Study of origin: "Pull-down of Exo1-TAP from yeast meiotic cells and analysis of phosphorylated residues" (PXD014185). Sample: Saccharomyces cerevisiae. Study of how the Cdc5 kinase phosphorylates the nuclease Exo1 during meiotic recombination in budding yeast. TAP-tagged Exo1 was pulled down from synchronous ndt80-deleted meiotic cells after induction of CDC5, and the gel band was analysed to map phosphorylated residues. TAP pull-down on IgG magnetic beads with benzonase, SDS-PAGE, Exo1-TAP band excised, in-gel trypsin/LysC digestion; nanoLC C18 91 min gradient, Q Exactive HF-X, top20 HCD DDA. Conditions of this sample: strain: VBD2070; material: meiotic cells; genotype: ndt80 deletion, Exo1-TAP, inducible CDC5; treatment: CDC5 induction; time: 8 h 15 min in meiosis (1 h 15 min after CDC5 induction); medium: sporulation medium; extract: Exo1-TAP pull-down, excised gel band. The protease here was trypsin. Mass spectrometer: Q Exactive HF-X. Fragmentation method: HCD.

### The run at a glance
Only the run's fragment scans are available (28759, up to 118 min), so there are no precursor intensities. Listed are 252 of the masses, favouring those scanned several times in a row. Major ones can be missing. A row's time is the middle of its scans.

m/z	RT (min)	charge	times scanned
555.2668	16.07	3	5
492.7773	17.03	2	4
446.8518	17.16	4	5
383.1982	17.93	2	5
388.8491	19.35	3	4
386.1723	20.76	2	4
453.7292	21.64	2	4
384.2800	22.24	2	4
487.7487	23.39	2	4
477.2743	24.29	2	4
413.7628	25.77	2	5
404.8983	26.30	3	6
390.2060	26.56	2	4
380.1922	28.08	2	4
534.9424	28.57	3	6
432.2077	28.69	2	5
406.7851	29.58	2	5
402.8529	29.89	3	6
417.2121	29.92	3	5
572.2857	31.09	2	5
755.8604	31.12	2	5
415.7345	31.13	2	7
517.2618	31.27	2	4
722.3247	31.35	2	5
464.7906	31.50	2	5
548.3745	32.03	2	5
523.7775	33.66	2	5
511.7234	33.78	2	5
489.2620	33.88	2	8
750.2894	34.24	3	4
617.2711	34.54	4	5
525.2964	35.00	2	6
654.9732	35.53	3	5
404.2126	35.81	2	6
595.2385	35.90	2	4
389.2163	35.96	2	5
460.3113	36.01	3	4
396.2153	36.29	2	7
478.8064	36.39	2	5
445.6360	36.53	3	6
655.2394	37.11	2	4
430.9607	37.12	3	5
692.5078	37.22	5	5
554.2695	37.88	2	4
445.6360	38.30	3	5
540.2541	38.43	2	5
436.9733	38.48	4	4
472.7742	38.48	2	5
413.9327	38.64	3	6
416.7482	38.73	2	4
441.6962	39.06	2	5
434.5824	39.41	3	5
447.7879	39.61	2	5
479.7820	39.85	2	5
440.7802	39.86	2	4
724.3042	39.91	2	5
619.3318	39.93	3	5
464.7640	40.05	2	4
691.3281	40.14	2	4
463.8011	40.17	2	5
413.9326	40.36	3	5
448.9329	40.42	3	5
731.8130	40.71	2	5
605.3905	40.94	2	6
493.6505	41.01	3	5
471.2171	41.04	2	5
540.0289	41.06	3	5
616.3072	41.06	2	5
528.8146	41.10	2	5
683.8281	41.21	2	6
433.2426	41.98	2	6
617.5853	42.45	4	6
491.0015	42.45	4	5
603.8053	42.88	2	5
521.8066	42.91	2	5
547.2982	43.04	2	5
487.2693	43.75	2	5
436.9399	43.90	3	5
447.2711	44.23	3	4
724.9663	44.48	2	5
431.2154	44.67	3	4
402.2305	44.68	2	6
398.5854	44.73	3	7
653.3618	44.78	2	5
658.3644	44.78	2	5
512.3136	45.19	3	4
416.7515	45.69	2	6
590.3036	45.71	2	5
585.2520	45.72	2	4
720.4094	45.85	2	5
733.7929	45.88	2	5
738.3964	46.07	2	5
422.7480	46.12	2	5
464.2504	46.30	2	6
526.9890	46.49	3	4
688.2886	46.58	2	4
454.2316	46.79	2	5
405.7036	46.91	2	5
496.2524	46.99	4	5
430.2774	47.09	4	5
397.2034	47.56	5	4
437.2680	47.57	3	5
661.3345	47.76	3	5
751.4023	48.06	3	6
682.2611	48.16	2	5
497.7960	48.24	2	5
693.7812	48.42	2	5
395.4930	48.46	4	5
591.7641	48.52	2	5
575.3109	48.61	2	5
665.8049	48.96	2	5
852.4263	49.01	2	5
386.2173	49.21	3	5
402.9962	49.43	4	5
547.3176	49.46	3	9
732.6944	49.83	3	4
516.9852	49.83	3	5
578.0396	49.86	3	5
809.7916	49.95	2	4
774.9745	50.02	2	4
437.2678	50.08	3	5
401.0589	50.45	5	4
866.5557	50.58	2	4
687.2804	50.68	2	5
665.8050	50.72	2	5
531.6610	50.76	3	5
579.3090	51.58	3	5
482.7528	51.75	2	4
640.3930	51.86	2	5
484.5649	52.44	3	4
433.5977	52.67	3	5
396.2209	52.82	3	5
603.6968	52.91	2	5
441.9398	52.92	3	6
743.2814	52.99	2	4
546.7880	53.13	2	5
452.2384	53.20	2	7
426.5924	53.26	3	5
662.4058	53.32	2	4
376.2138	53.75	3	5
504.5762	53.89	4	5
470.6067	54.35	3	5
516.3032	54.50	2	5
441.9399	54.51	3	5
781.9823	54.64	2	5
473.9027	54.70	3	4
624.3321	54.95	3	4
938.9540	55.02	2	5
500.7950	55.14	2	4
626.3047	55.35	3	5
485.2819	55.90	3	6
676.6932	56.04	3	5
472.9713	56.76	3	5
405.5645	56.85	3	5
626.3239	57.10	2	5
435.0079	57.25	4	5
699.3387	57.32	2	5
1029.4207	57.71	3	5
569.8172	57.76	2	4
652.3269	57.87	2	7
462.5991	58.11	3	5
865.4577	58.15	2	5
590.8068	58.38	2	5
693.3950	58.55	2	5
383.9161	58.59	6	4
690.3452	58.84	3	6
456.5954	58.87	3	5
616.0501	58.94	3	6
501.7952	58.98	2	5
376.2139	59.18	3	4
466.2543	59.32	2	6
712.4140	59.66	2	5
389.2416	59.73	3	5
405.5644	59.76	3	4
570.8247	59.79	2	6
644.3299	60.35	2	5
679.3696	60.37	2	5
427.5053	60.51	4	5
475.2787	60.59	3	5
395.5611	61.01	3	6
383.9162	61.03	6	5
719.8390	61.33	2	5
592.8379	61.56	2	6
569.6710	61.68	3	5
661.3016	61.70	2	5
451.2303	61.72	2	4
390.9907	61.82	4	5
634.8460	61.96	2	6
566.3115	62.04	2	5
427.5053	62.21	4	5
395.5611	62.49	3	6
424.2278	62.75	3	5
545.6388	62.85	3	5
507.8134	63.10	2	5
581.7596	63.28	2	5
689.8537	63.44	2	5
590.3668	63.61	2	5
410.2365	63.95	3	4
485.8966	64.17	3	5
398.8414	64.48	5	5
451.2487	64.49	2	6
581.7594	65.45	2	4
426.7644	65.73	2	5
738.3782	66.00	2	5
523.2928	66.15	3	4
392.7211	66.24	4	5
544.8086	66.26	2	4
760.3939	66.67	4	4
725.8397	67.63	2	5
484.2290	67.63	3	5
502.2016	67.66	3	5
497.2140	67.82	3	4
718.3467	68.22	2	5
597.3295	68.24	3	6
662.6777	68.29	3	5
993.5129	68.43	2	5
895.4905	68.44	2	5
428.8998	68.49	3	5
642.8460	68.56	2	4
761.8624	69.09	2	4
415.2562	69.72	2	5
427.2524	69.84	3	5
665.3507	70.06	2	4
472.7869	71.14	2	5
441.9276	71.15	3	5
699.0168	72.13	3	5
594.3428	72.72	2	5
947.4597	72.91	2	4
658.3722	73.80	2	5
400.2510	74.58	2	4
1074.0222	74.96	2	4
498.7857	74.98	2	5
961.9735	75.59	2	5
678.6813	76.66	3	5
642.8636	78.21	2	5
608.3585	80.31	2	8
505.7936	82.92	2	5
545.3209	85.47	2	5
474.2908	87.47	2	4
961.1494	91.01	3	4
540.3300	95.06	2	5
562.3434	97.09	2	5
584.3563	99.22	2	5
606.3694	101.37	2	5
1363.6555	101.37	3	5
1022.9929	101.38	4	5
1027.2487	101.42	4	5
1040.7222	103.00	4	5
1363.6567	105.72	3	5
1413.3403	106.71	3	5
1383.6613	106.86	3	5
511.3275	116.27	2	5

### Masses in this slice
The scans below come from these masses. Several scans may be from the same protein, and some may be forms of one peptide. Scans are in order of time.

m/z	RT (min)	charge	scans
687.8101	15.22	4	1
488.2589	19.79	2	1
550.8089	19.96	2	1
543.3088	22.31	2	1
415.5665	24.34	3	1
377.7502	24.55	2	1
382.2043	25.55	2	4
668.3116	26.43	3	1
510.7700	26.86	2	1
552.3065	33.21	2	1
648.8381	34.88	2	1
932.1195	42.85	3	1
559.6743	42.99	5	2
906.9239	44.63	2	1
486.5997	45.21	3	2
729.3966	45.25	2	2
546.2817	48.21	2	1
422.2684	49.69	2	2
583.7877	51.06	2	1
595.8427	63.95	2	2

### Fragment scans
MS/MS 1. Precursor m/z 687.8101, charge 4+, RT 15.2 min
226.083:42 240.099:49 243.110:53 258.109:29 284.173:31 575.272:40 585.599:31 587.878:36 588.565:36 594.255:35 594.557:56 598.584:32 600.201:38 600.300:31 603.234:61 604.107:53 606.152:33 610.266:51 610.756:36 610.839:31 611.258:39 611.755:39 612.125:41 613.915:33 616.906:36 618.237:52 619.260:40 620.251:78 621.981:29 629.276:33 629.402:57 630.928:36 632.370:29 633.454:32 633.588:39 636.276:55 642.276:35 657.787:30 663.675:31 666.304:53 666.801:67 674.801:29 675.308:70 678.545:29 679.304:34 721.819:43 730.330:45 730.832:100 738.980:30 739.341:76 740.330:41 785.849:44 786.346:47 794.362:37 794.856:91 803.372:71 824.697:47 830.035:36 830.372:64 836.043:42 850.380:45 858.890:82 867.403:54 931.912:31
Peak identities: b2-NH3 226.08; b2 243.11; y2 284.17; b10²⁺ 636.28; y11-H2O²⁺ 666.30; y11-NH3²⁺ 666.80; y11²⁺ 675.31; y12-H2O²⁺ 730.33; y12-NH3²⁺ 730.83; y12²⁺ 739.34; b6-NH3 740.33; y13-H2O²⁺ 794.36; y13-NH3²⁺ 794.86; y13²⁺ 803.37; y20³⁺ 836.04; y14-NH3²⁺ 858.89; y14²⁺ 867.40; y15²⁺ 931.91
Plausible peptides: {"NQEKEQEEQQQQEGHNNKEEHK": "fairly confident, 90%"}

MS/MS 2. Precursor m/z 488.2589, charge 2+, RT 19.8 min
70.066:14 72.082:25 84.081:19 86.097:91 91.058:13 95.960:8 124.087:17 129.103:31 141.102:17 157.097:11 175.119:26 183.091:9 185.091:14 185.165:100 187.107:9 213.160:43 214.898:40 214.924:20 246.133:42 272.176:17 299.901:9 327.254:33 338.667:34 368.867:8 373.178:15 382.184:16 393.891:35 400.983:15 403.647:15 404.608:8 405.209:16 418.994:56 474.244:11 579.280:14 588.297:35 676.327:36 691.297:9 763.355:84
Peak identities: P immonium 70.07; V immonium 72.08; K-NH3 immonium 84.08; L/I immonium 86.10; y1-H2O 129.10; int SP-CO 157.10; int SP 185.09; a2 185.17; int VS 187.11; b2 213.16; y7²⁺ 338.67; y8-H2O²⁺ 373.18; y8²⁺ 382.18; y4 405.21; y6 579.28; y7 676.33; y8 763.36
Plausible peptides: {"LVSPSSGSNK": "fairly confident, 90%"}

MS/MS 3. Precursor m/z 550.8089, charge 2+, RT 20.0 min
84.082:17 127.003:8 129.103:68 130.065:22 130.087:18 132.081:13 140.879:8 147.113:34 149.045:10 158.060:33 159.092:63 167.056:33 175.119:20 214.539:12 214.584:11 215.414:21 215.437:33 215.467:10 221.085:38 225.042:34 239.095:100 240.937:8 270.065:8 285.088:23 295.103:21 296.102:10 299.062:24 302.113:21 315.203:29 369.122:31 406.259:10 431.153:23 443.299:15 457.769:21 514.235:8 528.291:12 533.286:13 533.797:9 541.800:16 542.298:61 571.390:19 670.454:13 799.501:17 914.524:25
Peak identities: K-NH3 immonium 84.08; y1-H2O 129.10; y1-NH3 130.09; y1 147.11; W immonium 159.09; b2 302.11; y3 315.20; b3 431.15; y4 443.30; y8²⁺ 457.77; p-H2O²⁺ 541.80; p-NH3²⁺ 542.30; y5 571.39; y6 670.45; y7 799.50; y8 914.52
Plausible peptides: {"WDEVKKPAK": "confident, 99%"}

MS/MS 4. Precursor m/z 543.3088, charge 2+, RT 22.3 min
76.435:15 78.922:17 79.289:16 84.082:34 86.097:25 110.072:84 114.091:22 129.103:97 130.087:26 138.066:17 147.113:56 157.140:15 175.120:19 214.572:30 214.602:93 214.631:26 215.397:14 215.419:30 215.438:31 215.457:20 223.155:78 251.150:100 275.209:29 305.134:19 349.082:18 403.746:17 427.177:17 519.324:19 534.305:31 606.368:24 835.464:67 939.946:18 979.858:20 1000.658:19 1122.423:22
Peak identities: K-NH3 immonium 84.08; L/I immonium 86.10; H immonium 110.07; y1-H2O 129.10; y1-NH3 130.09; y1 147.11; a2 223.16; b2 251.15; y2 275.21; y4 519.32; p-H2O²⁺ 534.31; y5 606.37; y7 835.46
Plausible peptides: {"HLTQSPFKK": "confident, 99%"}

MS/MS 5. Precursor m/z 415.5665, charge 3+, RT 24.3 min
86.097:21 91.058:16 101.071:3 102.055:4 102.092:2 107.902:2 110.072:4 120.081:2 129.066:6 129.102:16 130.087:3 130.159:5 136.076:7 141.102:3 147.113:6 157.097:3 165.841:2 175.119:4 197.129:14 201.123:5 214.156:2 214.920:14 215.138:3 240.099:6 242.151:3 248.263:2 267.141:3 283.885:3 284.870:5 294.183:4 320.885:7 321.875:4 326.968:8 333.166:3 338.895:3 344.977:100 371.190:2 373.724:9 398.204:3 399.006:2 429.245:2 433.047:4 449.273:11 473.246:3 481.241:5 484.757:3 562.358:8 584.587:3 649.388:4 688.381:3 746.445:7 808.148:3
Peak identities: L/I immonium 86.10; a1 101.07; E immonium 102.06; y1-H2O 129.10; y1-NH3 130.09; y1 147.11; a2 214.16; b2 242.15; b3 371.19; y7²⁺ 373.72; y8-NH3²⁺ 429.25; y4 449.27; b4-H2O 481.24; y5 562.36; y6 649.39; y7 746.45
Plausible peptides: {"QIEQPSLSSKK": "confident, 99%"}

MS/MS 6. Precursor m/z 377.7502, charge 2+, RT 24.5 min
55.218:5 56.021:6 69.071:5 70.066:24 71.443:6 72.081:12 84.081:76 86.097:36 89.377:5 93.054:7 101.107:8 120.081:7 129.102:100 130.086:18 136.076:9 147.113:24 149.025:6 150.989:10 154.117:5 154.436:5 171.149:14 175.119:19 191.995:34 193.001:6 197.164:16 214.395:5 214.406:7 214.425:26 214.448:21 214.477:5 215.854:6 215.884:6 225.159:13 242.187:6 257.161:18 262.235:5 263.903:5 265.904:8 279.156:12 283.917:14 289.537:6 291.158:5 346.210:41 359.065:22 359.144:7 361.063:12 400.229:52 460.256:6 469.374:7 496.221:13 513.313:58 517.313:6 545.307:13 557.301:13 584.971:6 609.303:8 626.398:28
Peak identities: P immonium 70.07; K-NH3 immonium 84.08; L/I immonium 86.10; a1 101.11; y1 175.12; b2-NH3 225.16; b2 242.19; y5²⁺ 257.16; y4 400.23; y5 513.31; y6 626.40
Plausible peptides: {"KLLPGAR": "fairly confident, 90%"}

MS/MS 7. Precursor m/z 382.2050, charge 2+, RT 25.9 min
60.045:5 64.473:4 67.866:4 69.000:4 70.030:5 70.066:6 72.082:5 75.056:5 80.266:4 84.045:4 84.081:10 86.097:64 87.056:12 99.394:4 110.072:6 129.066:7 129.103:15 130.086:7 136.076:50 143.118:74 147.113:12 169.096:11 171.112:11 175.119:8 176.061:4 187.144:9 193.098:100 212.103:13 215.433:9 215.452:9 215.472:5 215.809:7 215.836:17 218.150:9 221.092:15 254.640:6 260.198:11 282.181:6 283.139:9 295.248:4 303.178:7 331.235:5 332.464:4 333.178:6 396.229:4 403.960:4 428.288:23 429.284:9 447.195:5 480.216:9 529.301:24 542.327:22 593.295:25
Peak identities: K-NH3 immonium 84.08; L/I immonium 86.10; y1-H2O 129.10; y1-NH3 130.09; a2 143.12; y1 147.11; b2 171.11; y2 218.15; y3 333.18; y4 480.22; y5-CH4SO 529.30; y5 593.30
Plausible peptides: {"GIIM[Oxidation]DAK": "fairly confident, 85%"}

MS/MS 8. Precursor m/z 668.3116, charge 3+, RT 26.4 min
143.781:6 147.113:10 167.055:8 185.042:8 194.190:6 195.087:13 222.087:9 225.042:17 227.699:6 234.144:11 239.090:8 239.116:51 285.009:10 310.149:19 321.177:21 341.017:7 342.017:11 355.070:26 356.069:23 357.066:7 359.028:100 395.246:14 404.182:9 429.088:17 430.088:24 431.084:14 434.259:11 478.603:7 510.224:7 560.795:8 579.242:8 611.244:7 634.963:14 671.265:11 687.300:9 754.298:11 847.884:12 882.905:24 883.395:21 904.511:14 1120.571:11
Peak identities: y1 147.11; y2 234.14; b2 239.12; b3 310.15; y3 321.18; y7²⁺ 395.25; y4 434.26; b5 510.22; y10²⁺ 560.80; b7 754.30; y16²⁺ 882.91; y8 904.51; y10 1120.57
Plausible peptides: {"THAAEDEESEDNKLLSSK": "confident, 99%"}

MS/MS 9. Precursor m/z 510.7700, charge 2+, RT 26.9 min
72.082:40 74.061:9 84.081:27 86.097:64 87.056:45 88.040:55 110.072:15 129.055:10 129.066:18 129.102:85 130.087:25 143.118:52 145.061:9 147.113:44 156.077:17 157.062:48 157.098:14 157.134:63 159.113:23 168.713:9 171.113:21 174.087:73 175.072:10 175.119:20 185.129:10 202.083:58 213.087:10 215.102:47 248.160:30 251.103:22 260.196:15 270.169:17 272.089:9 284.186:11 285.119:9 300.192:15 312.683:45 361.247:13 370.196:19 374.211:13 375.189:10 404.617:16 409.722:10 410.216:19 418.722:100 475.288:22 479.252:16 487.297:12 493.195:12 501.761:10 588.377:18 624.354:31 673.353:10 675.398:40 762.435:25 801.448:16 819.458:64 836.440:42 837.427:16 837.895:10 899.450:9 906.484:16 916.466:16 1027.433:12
Peak identities: T immonium 74.06; K-NH3 immonium 84.08; L/I immonium 86.10; a1 87.06; y1-H2O 129.10; y1-NH3 130.09; y1 147.11; a2 174.09; b2 202.08; y2 248.16; y3 361.25; y4 475.29; p-H2O²⁺ 501.76; y5 588.38; y6 675.40; y7 762.44; y8-H2O 801.45; y8 819.46; y9 906.48
Plausible peptides: {"NSGSSLNLTK": "confident, 99%"}

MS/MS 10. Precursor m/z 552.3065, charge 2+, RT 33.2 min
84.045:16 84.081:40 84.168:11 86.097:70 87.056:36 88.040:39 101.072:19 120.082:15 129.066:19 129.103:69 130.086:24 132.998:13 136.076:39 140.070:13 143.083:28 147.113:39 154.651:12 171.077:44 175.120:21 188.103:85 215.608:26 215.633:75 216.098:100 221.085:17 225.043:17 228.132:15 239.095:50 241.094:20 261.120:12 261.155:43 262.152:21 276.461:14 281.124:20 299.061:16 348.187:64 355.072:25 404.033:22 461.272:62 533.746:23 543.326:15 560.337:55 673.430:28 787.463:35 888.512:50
Peak identities: K-NH3 immonium 84.08; L/I immonium 86.10; a1 87.06; y1-H2O 129.10; y1-NH3 130.09; y1 147.11; a2 188.10; b2 216.10; int NL 228.13; y2 261.16; y3 348.19; y4 461.27; y5 560.34; y6 673.43; y7 787.46; y8 888.51
Plausible peptides: {"NTTNLVLSNK": "confident, 99%"}

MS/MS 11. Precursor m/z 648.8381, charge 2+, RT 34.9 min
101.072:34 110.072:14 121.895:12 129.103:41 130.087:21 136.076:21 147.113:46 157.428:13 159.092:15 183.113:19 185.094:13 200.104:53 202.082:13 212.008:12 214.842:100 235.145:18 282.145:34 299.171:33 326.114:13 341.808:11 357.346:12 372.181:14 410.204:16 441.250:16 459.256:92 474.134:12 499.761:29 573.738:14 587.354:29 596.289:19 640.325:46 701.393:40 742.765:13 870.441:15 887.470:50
Peak identities: Q immonium 101.07; y1-H2O 129.10; y1-NH3 130.09; y1 147.11; W immonium 159.09; a2 183.11; int PS 185.09; int AQ 200.10; b3 282.15; int VAQ 299.17; b4 410.20; y4-H2O 441.25; y4 459.26; y8-NH3²⁺ 499.76; y5 587.35; b5 596.29; p-NH3²⁺ 640.33; y6 701.39; y7-NH3 870.44; y7 887.47
Plausible peptides: {"[Gln->pyro-Glu]-QVAQWNKPSQK": "confident, 99%"}

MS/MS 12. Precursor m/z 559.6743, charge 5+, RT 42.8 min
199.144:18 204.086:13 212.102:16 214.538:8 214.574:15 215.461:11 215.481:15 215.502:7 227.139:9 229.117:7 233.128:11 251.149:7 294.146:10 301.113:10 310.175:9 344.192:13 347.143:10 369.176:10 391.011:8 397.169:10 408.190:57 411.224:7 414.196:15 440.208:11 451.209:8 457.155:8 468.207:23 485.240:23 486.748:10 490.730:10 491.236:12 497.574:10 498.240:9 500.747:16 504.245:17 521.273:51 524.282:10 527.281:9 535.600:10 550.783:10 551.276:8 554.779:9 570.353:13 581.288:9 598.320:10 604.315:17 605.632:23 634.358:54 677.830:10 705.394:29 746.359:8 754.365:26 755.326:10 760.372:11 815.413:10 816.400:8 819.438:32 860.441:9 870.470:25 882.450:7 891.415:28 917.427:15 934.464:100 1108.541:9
Peak identities: y2 310.18; b3-NH3 369.18; y3 411.22; b7²⁺ 451.21; y8²⁺ 490.73; y8²⁺+i 491.24; b12³⁺ 497.57; b8²⁺ 500.75; b15³⁺ 605.63; y6 754.37
Plausible peptides: {"KEQQHSYVPQQHLPNPEDDITYK": "fairly confident, 90%"}

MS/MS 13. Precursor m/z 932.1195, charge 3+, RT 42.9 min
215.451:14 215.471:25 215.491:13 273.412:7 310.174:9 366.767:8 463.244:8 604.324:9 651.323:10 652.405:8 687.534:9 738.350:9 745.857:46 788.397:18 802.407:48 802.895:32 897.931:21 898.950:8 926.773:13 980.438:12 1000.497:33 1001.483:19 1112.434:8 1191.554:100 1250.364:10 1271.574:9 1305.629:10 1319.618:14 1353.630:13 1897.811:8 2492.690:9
Peak identities: y2 310.17; b5 651.32; b6 738.35; b12²⁺ 745.86; b13²⁺ 802.41; y15²⁺ 897.93; b15-H2O²⁺ 898.95; y8 980.44; b8 1000.50; y10 1191.55; b11 1353.63
Plausible peptides: {"KEQQHSYVPQQHLPNPEDDITYK": "fairly confident, 90%"}

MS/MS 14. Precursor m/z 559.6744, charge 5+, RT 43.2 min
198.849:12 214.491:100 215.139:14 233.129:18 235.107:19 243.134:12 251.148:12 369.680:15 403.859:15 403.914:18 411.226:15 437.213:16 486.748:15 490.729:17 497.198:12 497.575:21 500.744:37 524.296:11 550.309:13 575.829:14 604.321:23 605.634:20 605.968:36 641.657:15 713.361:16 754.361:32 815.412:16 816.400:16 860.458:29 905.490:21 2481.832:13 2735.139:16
The same precursor as scan 12 and at about the same time. The peaks in common include that scan's b8²⁺, b12³⁺, b15³⁺, y3, y6 and y8²⁺.
Peak identities: b6²⁺ 369.68; y3 411.23; y8²⁺ 490.73; b12³⁺ 497.58; b8²⁺ 500.74; int PQQHL 604.32; b15³⁺ 605.63; b15³⁺+i 605.97; y6 754.36
Plausible peptides: {"KEQQHSYVPQQHLPNPEDDITYK": "fairly confident, 90%"}

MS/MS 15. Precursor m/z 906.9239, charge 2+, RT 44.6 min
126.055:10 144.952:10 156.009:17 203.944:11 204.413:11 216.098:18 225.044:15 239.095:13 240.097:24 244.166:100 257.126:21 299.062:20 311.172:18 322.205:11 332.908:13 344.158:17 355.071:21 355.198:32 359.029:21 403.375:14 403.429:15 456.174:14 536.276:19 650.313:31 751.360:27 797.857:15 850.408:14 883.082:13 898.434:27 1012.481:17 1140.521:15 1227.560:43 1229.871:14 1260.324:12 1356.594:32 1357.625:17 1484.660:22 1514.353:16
Peak identities: int SQ 216.10; y2 244.17; int QQ 257.13; b3-H2O 311.17; int SQQ 344.16; y3-H2O 355.20; y4 536.28; y5 650.31; y6 751.36; y13-H2O²⁺ 797.86; y7 898.43; y8 1012.48; y9 1140.52; y10 1227.56; y11 1356.59; y12 1484.66
Plausible peptides: {"LSQQESQNFTNYEPK": "confident, 99%"}

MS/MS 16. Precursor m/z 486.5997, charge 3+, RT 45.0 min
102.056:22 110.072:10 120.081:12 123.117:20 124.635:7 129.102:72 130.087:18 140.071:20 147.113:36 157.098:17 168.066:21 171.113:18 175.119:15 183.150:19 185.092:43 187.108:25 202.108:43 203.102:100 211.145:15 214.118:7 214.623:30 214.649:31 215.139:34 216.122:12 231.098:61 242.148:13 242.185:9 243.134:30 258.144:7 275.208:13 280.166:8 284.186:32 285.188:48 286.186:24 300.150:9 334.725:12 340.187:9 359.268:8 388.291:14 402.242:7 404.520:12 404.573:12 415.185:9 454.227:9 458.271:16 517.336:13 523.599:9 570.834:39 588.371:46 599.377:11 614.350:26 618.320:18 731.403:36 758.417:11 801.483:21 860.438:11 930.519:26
Peak identities: E immonium 102.06; y1-H2O 129.10; y1-NH3 130.09; y1 147.11; a2 203.10; b2 231.10; y2 275.21; int PLE 340.19; y3 388.29; b4 415.19; int PLEN 454.23; y4 517.34; y10²⁺ 570.83; y5 588.37; y11²⁺ 614.35; y7 801.48; y8 930.52
Plausible peptides: {"TESPLENVAELKK": "confident, 99%"}

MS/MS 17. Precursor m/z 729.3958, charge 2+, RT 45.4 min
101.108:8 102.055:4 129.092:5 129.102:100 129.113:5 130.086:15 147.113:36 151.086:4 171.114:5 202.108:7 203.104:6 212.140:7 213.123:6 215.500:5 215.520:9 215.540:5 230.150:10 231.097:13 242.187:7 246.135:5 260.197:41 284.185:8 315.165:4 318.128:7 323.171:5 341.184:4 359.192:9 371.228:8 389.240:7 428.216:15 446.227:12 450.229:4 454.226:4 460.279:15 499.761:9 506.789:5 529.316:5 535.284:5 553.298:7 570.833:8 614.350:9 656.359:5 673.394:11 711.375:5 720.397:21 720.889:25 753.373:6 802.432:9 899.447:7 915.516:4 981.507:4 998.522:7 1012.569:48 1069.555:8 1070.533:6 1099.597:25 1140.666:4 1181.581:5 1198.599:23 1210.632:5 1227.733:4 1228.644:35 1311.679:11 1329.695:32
Peak identities: a1 101.11; E immonium 102.06; y1-H2O 129.10; y1-NH3 130.09; y1 147.11; int VA 171.11; int TE-CO 203.10; b2-H2O 212.14; b2-NH3 213.12; b2 230.15; int TE 231.10; y2-H2O 242.19; y2 260.20; int TES 318.13; b3-H2O 341.18; b3 359.19; y3-H2O 371.23; y3 389.24; b4-H2O 428.22; b4 446.23; b8²⁺ 450.23; y4 460.28; b9²⁺ 499.76; y9²⁺ 506.79; b10²⁺ 535.28; int PLENV 553.30; b6 656.36; y6 673.39; p-H2O²⁺ 720.40; p-NH3²⁺ 720.89; y7 802.43; b8 899.45; y8 915.52; b9 998.52; y9 1012.57; b10 1069.56; y10 1099.60; b11-NH3 1181.58; b11 1198.60; y11-H2O 1210.63; y11 1228.64; b12 1311.68; y12 1329.70
Plausible peptides: {"KTESPLENVAELK": "confident, 99%"}

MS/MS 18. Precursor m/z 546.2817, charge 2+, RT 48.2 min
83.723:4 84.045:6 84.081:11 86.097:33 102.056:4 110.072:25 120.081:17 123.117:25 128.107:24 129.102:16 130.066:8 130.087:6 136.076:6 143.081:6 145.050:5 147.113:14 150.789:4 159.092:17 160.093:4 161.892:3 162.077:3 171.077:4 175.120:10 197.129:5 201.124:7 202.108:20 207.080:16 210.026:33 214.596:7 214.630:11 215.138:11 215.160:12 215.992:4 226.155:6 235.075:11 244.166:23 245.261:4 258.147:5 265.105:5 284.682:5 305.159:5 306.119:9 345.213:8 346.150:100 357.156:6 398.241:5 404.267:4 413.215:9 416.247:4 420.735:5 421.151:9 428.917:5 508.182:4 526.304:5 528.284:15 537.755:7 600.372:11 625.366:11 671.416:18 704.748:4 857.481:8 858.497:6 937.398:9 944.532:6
Peak identities: K-NH3 immonium 84.08; L/I immonium 86.10; y1-H2O 129.10; y1-NH3 130.09; y1 147.11; W immonium 159.09; b2-CH4SO 171.08; a2 207.08; y2-H2O 226.16; b2 235.08; y2 244.17; y3 345.21; b3-CH4SO 357.16; y4-H2O 398.24; y4 416.25; y8-NH3²⁺ 420.74; b3 421.15; y6 600.37; y7 671.42; y8 857.48; y9 944.53
Plausible peptides: {"M[Oxidation]SWAAIATPK": "confident, 99%"}

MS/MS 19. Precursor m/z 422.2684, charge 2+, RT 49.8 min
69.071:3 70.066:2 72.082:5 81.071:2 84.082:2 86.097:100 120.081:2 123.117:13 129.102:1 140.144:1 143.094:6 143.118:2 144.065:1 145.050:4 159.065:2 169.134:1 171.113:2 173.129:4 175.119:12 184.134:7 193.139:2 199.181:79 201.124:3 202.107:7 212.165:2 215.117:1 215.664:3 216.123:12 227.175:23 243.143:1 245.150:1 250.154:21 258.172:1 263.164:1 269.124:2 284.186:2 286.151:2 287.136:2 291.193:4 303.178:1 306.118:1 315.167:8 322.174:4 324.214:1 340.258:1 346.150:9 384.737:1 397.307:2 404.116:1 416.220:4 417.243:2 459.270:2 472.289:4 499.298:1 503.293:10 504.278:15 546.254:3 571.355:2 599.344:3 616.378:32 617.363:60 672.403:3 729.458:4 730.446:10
Peak identities: L/I immonium 86.10; y1 175.12; a2 199.18; b2 227.18; b3 340.26; y4 504.28; y5 617.36; y6 730.45
Plausible peptides: {"ILIITDR": "doubtful, 20%", "LLSILER": "doubtful, 10%", "LLSLIER": "doubtful, 10%"}

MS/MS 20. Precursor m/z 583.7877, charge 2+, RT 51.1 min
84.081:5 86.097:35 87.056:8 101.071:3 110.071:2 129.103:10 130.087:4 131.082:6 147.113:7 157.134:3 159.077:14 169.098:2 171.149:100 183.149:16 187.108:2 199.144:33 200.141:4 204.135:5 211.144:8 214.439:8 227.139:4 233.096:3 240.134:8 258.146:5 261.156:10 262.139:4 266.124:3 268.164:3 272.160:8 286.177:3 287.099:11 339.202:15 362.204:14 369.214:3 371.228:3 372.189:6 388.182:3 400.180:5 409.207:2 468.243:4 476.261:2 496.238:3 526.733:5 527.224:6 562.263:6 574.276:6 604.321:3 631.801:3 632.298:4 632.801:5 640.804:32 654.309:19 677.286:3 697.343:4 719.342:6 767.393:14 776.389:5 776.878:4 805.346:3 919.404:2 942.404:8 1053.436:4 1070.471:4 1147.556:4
Peak identities: K-NH3 immonium 84.08; L/I immonium 86.10; N immonium 87.06; y1-H2O 129.10; y1-NH3 130.09; y1 147.11; y2 262.14; b3 287.10; a4 372.19; b4 400.18; y3 409.21; y4 496.24; y6 654.31; y7 767.39
Plausible peptides: {"GDNLIASSFDK": "confident, 99%"}

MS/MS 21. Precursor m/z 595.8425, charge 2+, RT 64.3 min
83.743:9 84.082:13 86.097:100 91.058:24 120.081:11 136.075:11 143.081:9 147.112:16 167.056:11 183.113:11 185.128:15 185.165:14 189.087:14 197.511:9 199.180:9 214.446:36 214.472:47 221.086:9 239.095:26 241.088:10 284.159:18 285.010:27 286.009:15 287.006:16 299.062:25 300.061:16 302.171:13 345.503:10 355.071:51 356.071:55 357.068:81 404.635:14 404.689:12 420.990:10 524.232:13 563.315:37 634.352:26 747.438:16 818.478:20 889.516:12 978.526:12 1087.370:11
Peak identities: K-NH3 immonium 84.08; L/I immonium 86.10; F immonium 120.08; y1 147.11; b2 189.09; b3-H2O 284.16; b3 302.17; y5 563.32; y6 634.35; y7 747.44; y8 818.48; y9 889.52
Plausible peptides: {"STLAALAPAFTK": "confident, 99%"}

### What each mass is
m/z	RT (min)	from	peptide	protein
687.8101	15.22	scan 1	NQEKEQEEQQQQEGHNNKEEHK	DEF1
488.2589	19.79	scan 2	LVSPSSGSNK	COG6
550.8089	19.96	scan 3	WDEVKKPAK	DEF1
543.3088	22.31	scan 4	HLTQSPFKK	ERB1
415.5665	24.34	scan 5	QIEQPSLSSKK	DEF1
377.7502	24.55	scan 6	KLLPGAR	ERB1
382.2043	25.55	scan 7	GIIM[Oxidation]DAK	ERB1
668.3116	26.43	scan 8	THAAEDEESEDNKLLSSK	COG6
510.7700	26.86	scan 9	NSGSSLNLTK	ERB1
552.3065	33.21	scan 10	NTTNLVLSNK	COG6
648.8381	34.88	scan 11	[Gln->pyro-Glu]-QVAQWNKPSQK	ERB1
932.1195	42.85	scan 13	KEQQHSYVPQQHLPNPEDDITYK	DEF1
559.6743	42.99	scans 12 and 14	KEQQHSYVPQQHLPNPEDDITYK	DEF1
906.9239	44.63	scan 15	LSQQESQNFTNYEPK	COG6
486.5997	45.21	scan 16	TESPLENVAELKK	DEF1
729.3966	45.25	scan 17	KTESPLENVAELK	DEF1
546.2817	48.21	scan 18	M[Oxidation]SWAAIATPK	DEF1
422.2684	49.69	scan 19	ILIITDR (only a guess)	-
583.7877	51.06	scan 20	GDNLIASSFDK	ERB1
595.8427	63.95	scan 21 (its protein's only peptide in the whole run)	STLAALAPAFTK	ESC1 (rests on one peptide)

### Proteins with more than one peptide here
- Scans 1, 3, 5, 12, 13, 14, 16, 17 and 18: 7 peptides of RNA polymerase II degradation factor 1 (DEF1, P35732). These scans cover residues 66-74, 81-103, 197-229, 242-251 and 257-270 of its 738 residues.
- Scans 2, 8, 10 and 15: 4 peptides of Conserved oligomeric Golgi complex subunit 6 (COG6, P53959). These scans cover residues 105-119, 126-145 and 603-620 of its 839 residues.
- Scans 4, 6, 7, 9, 11 and 20: 6 peptides of Ribosome biogenesis protein ERB1 (ERB1, Q04660). These scans cover residues 209-218, 571-581, 629-637, 640-646, 675-681 and 692-702 of its 807 residues.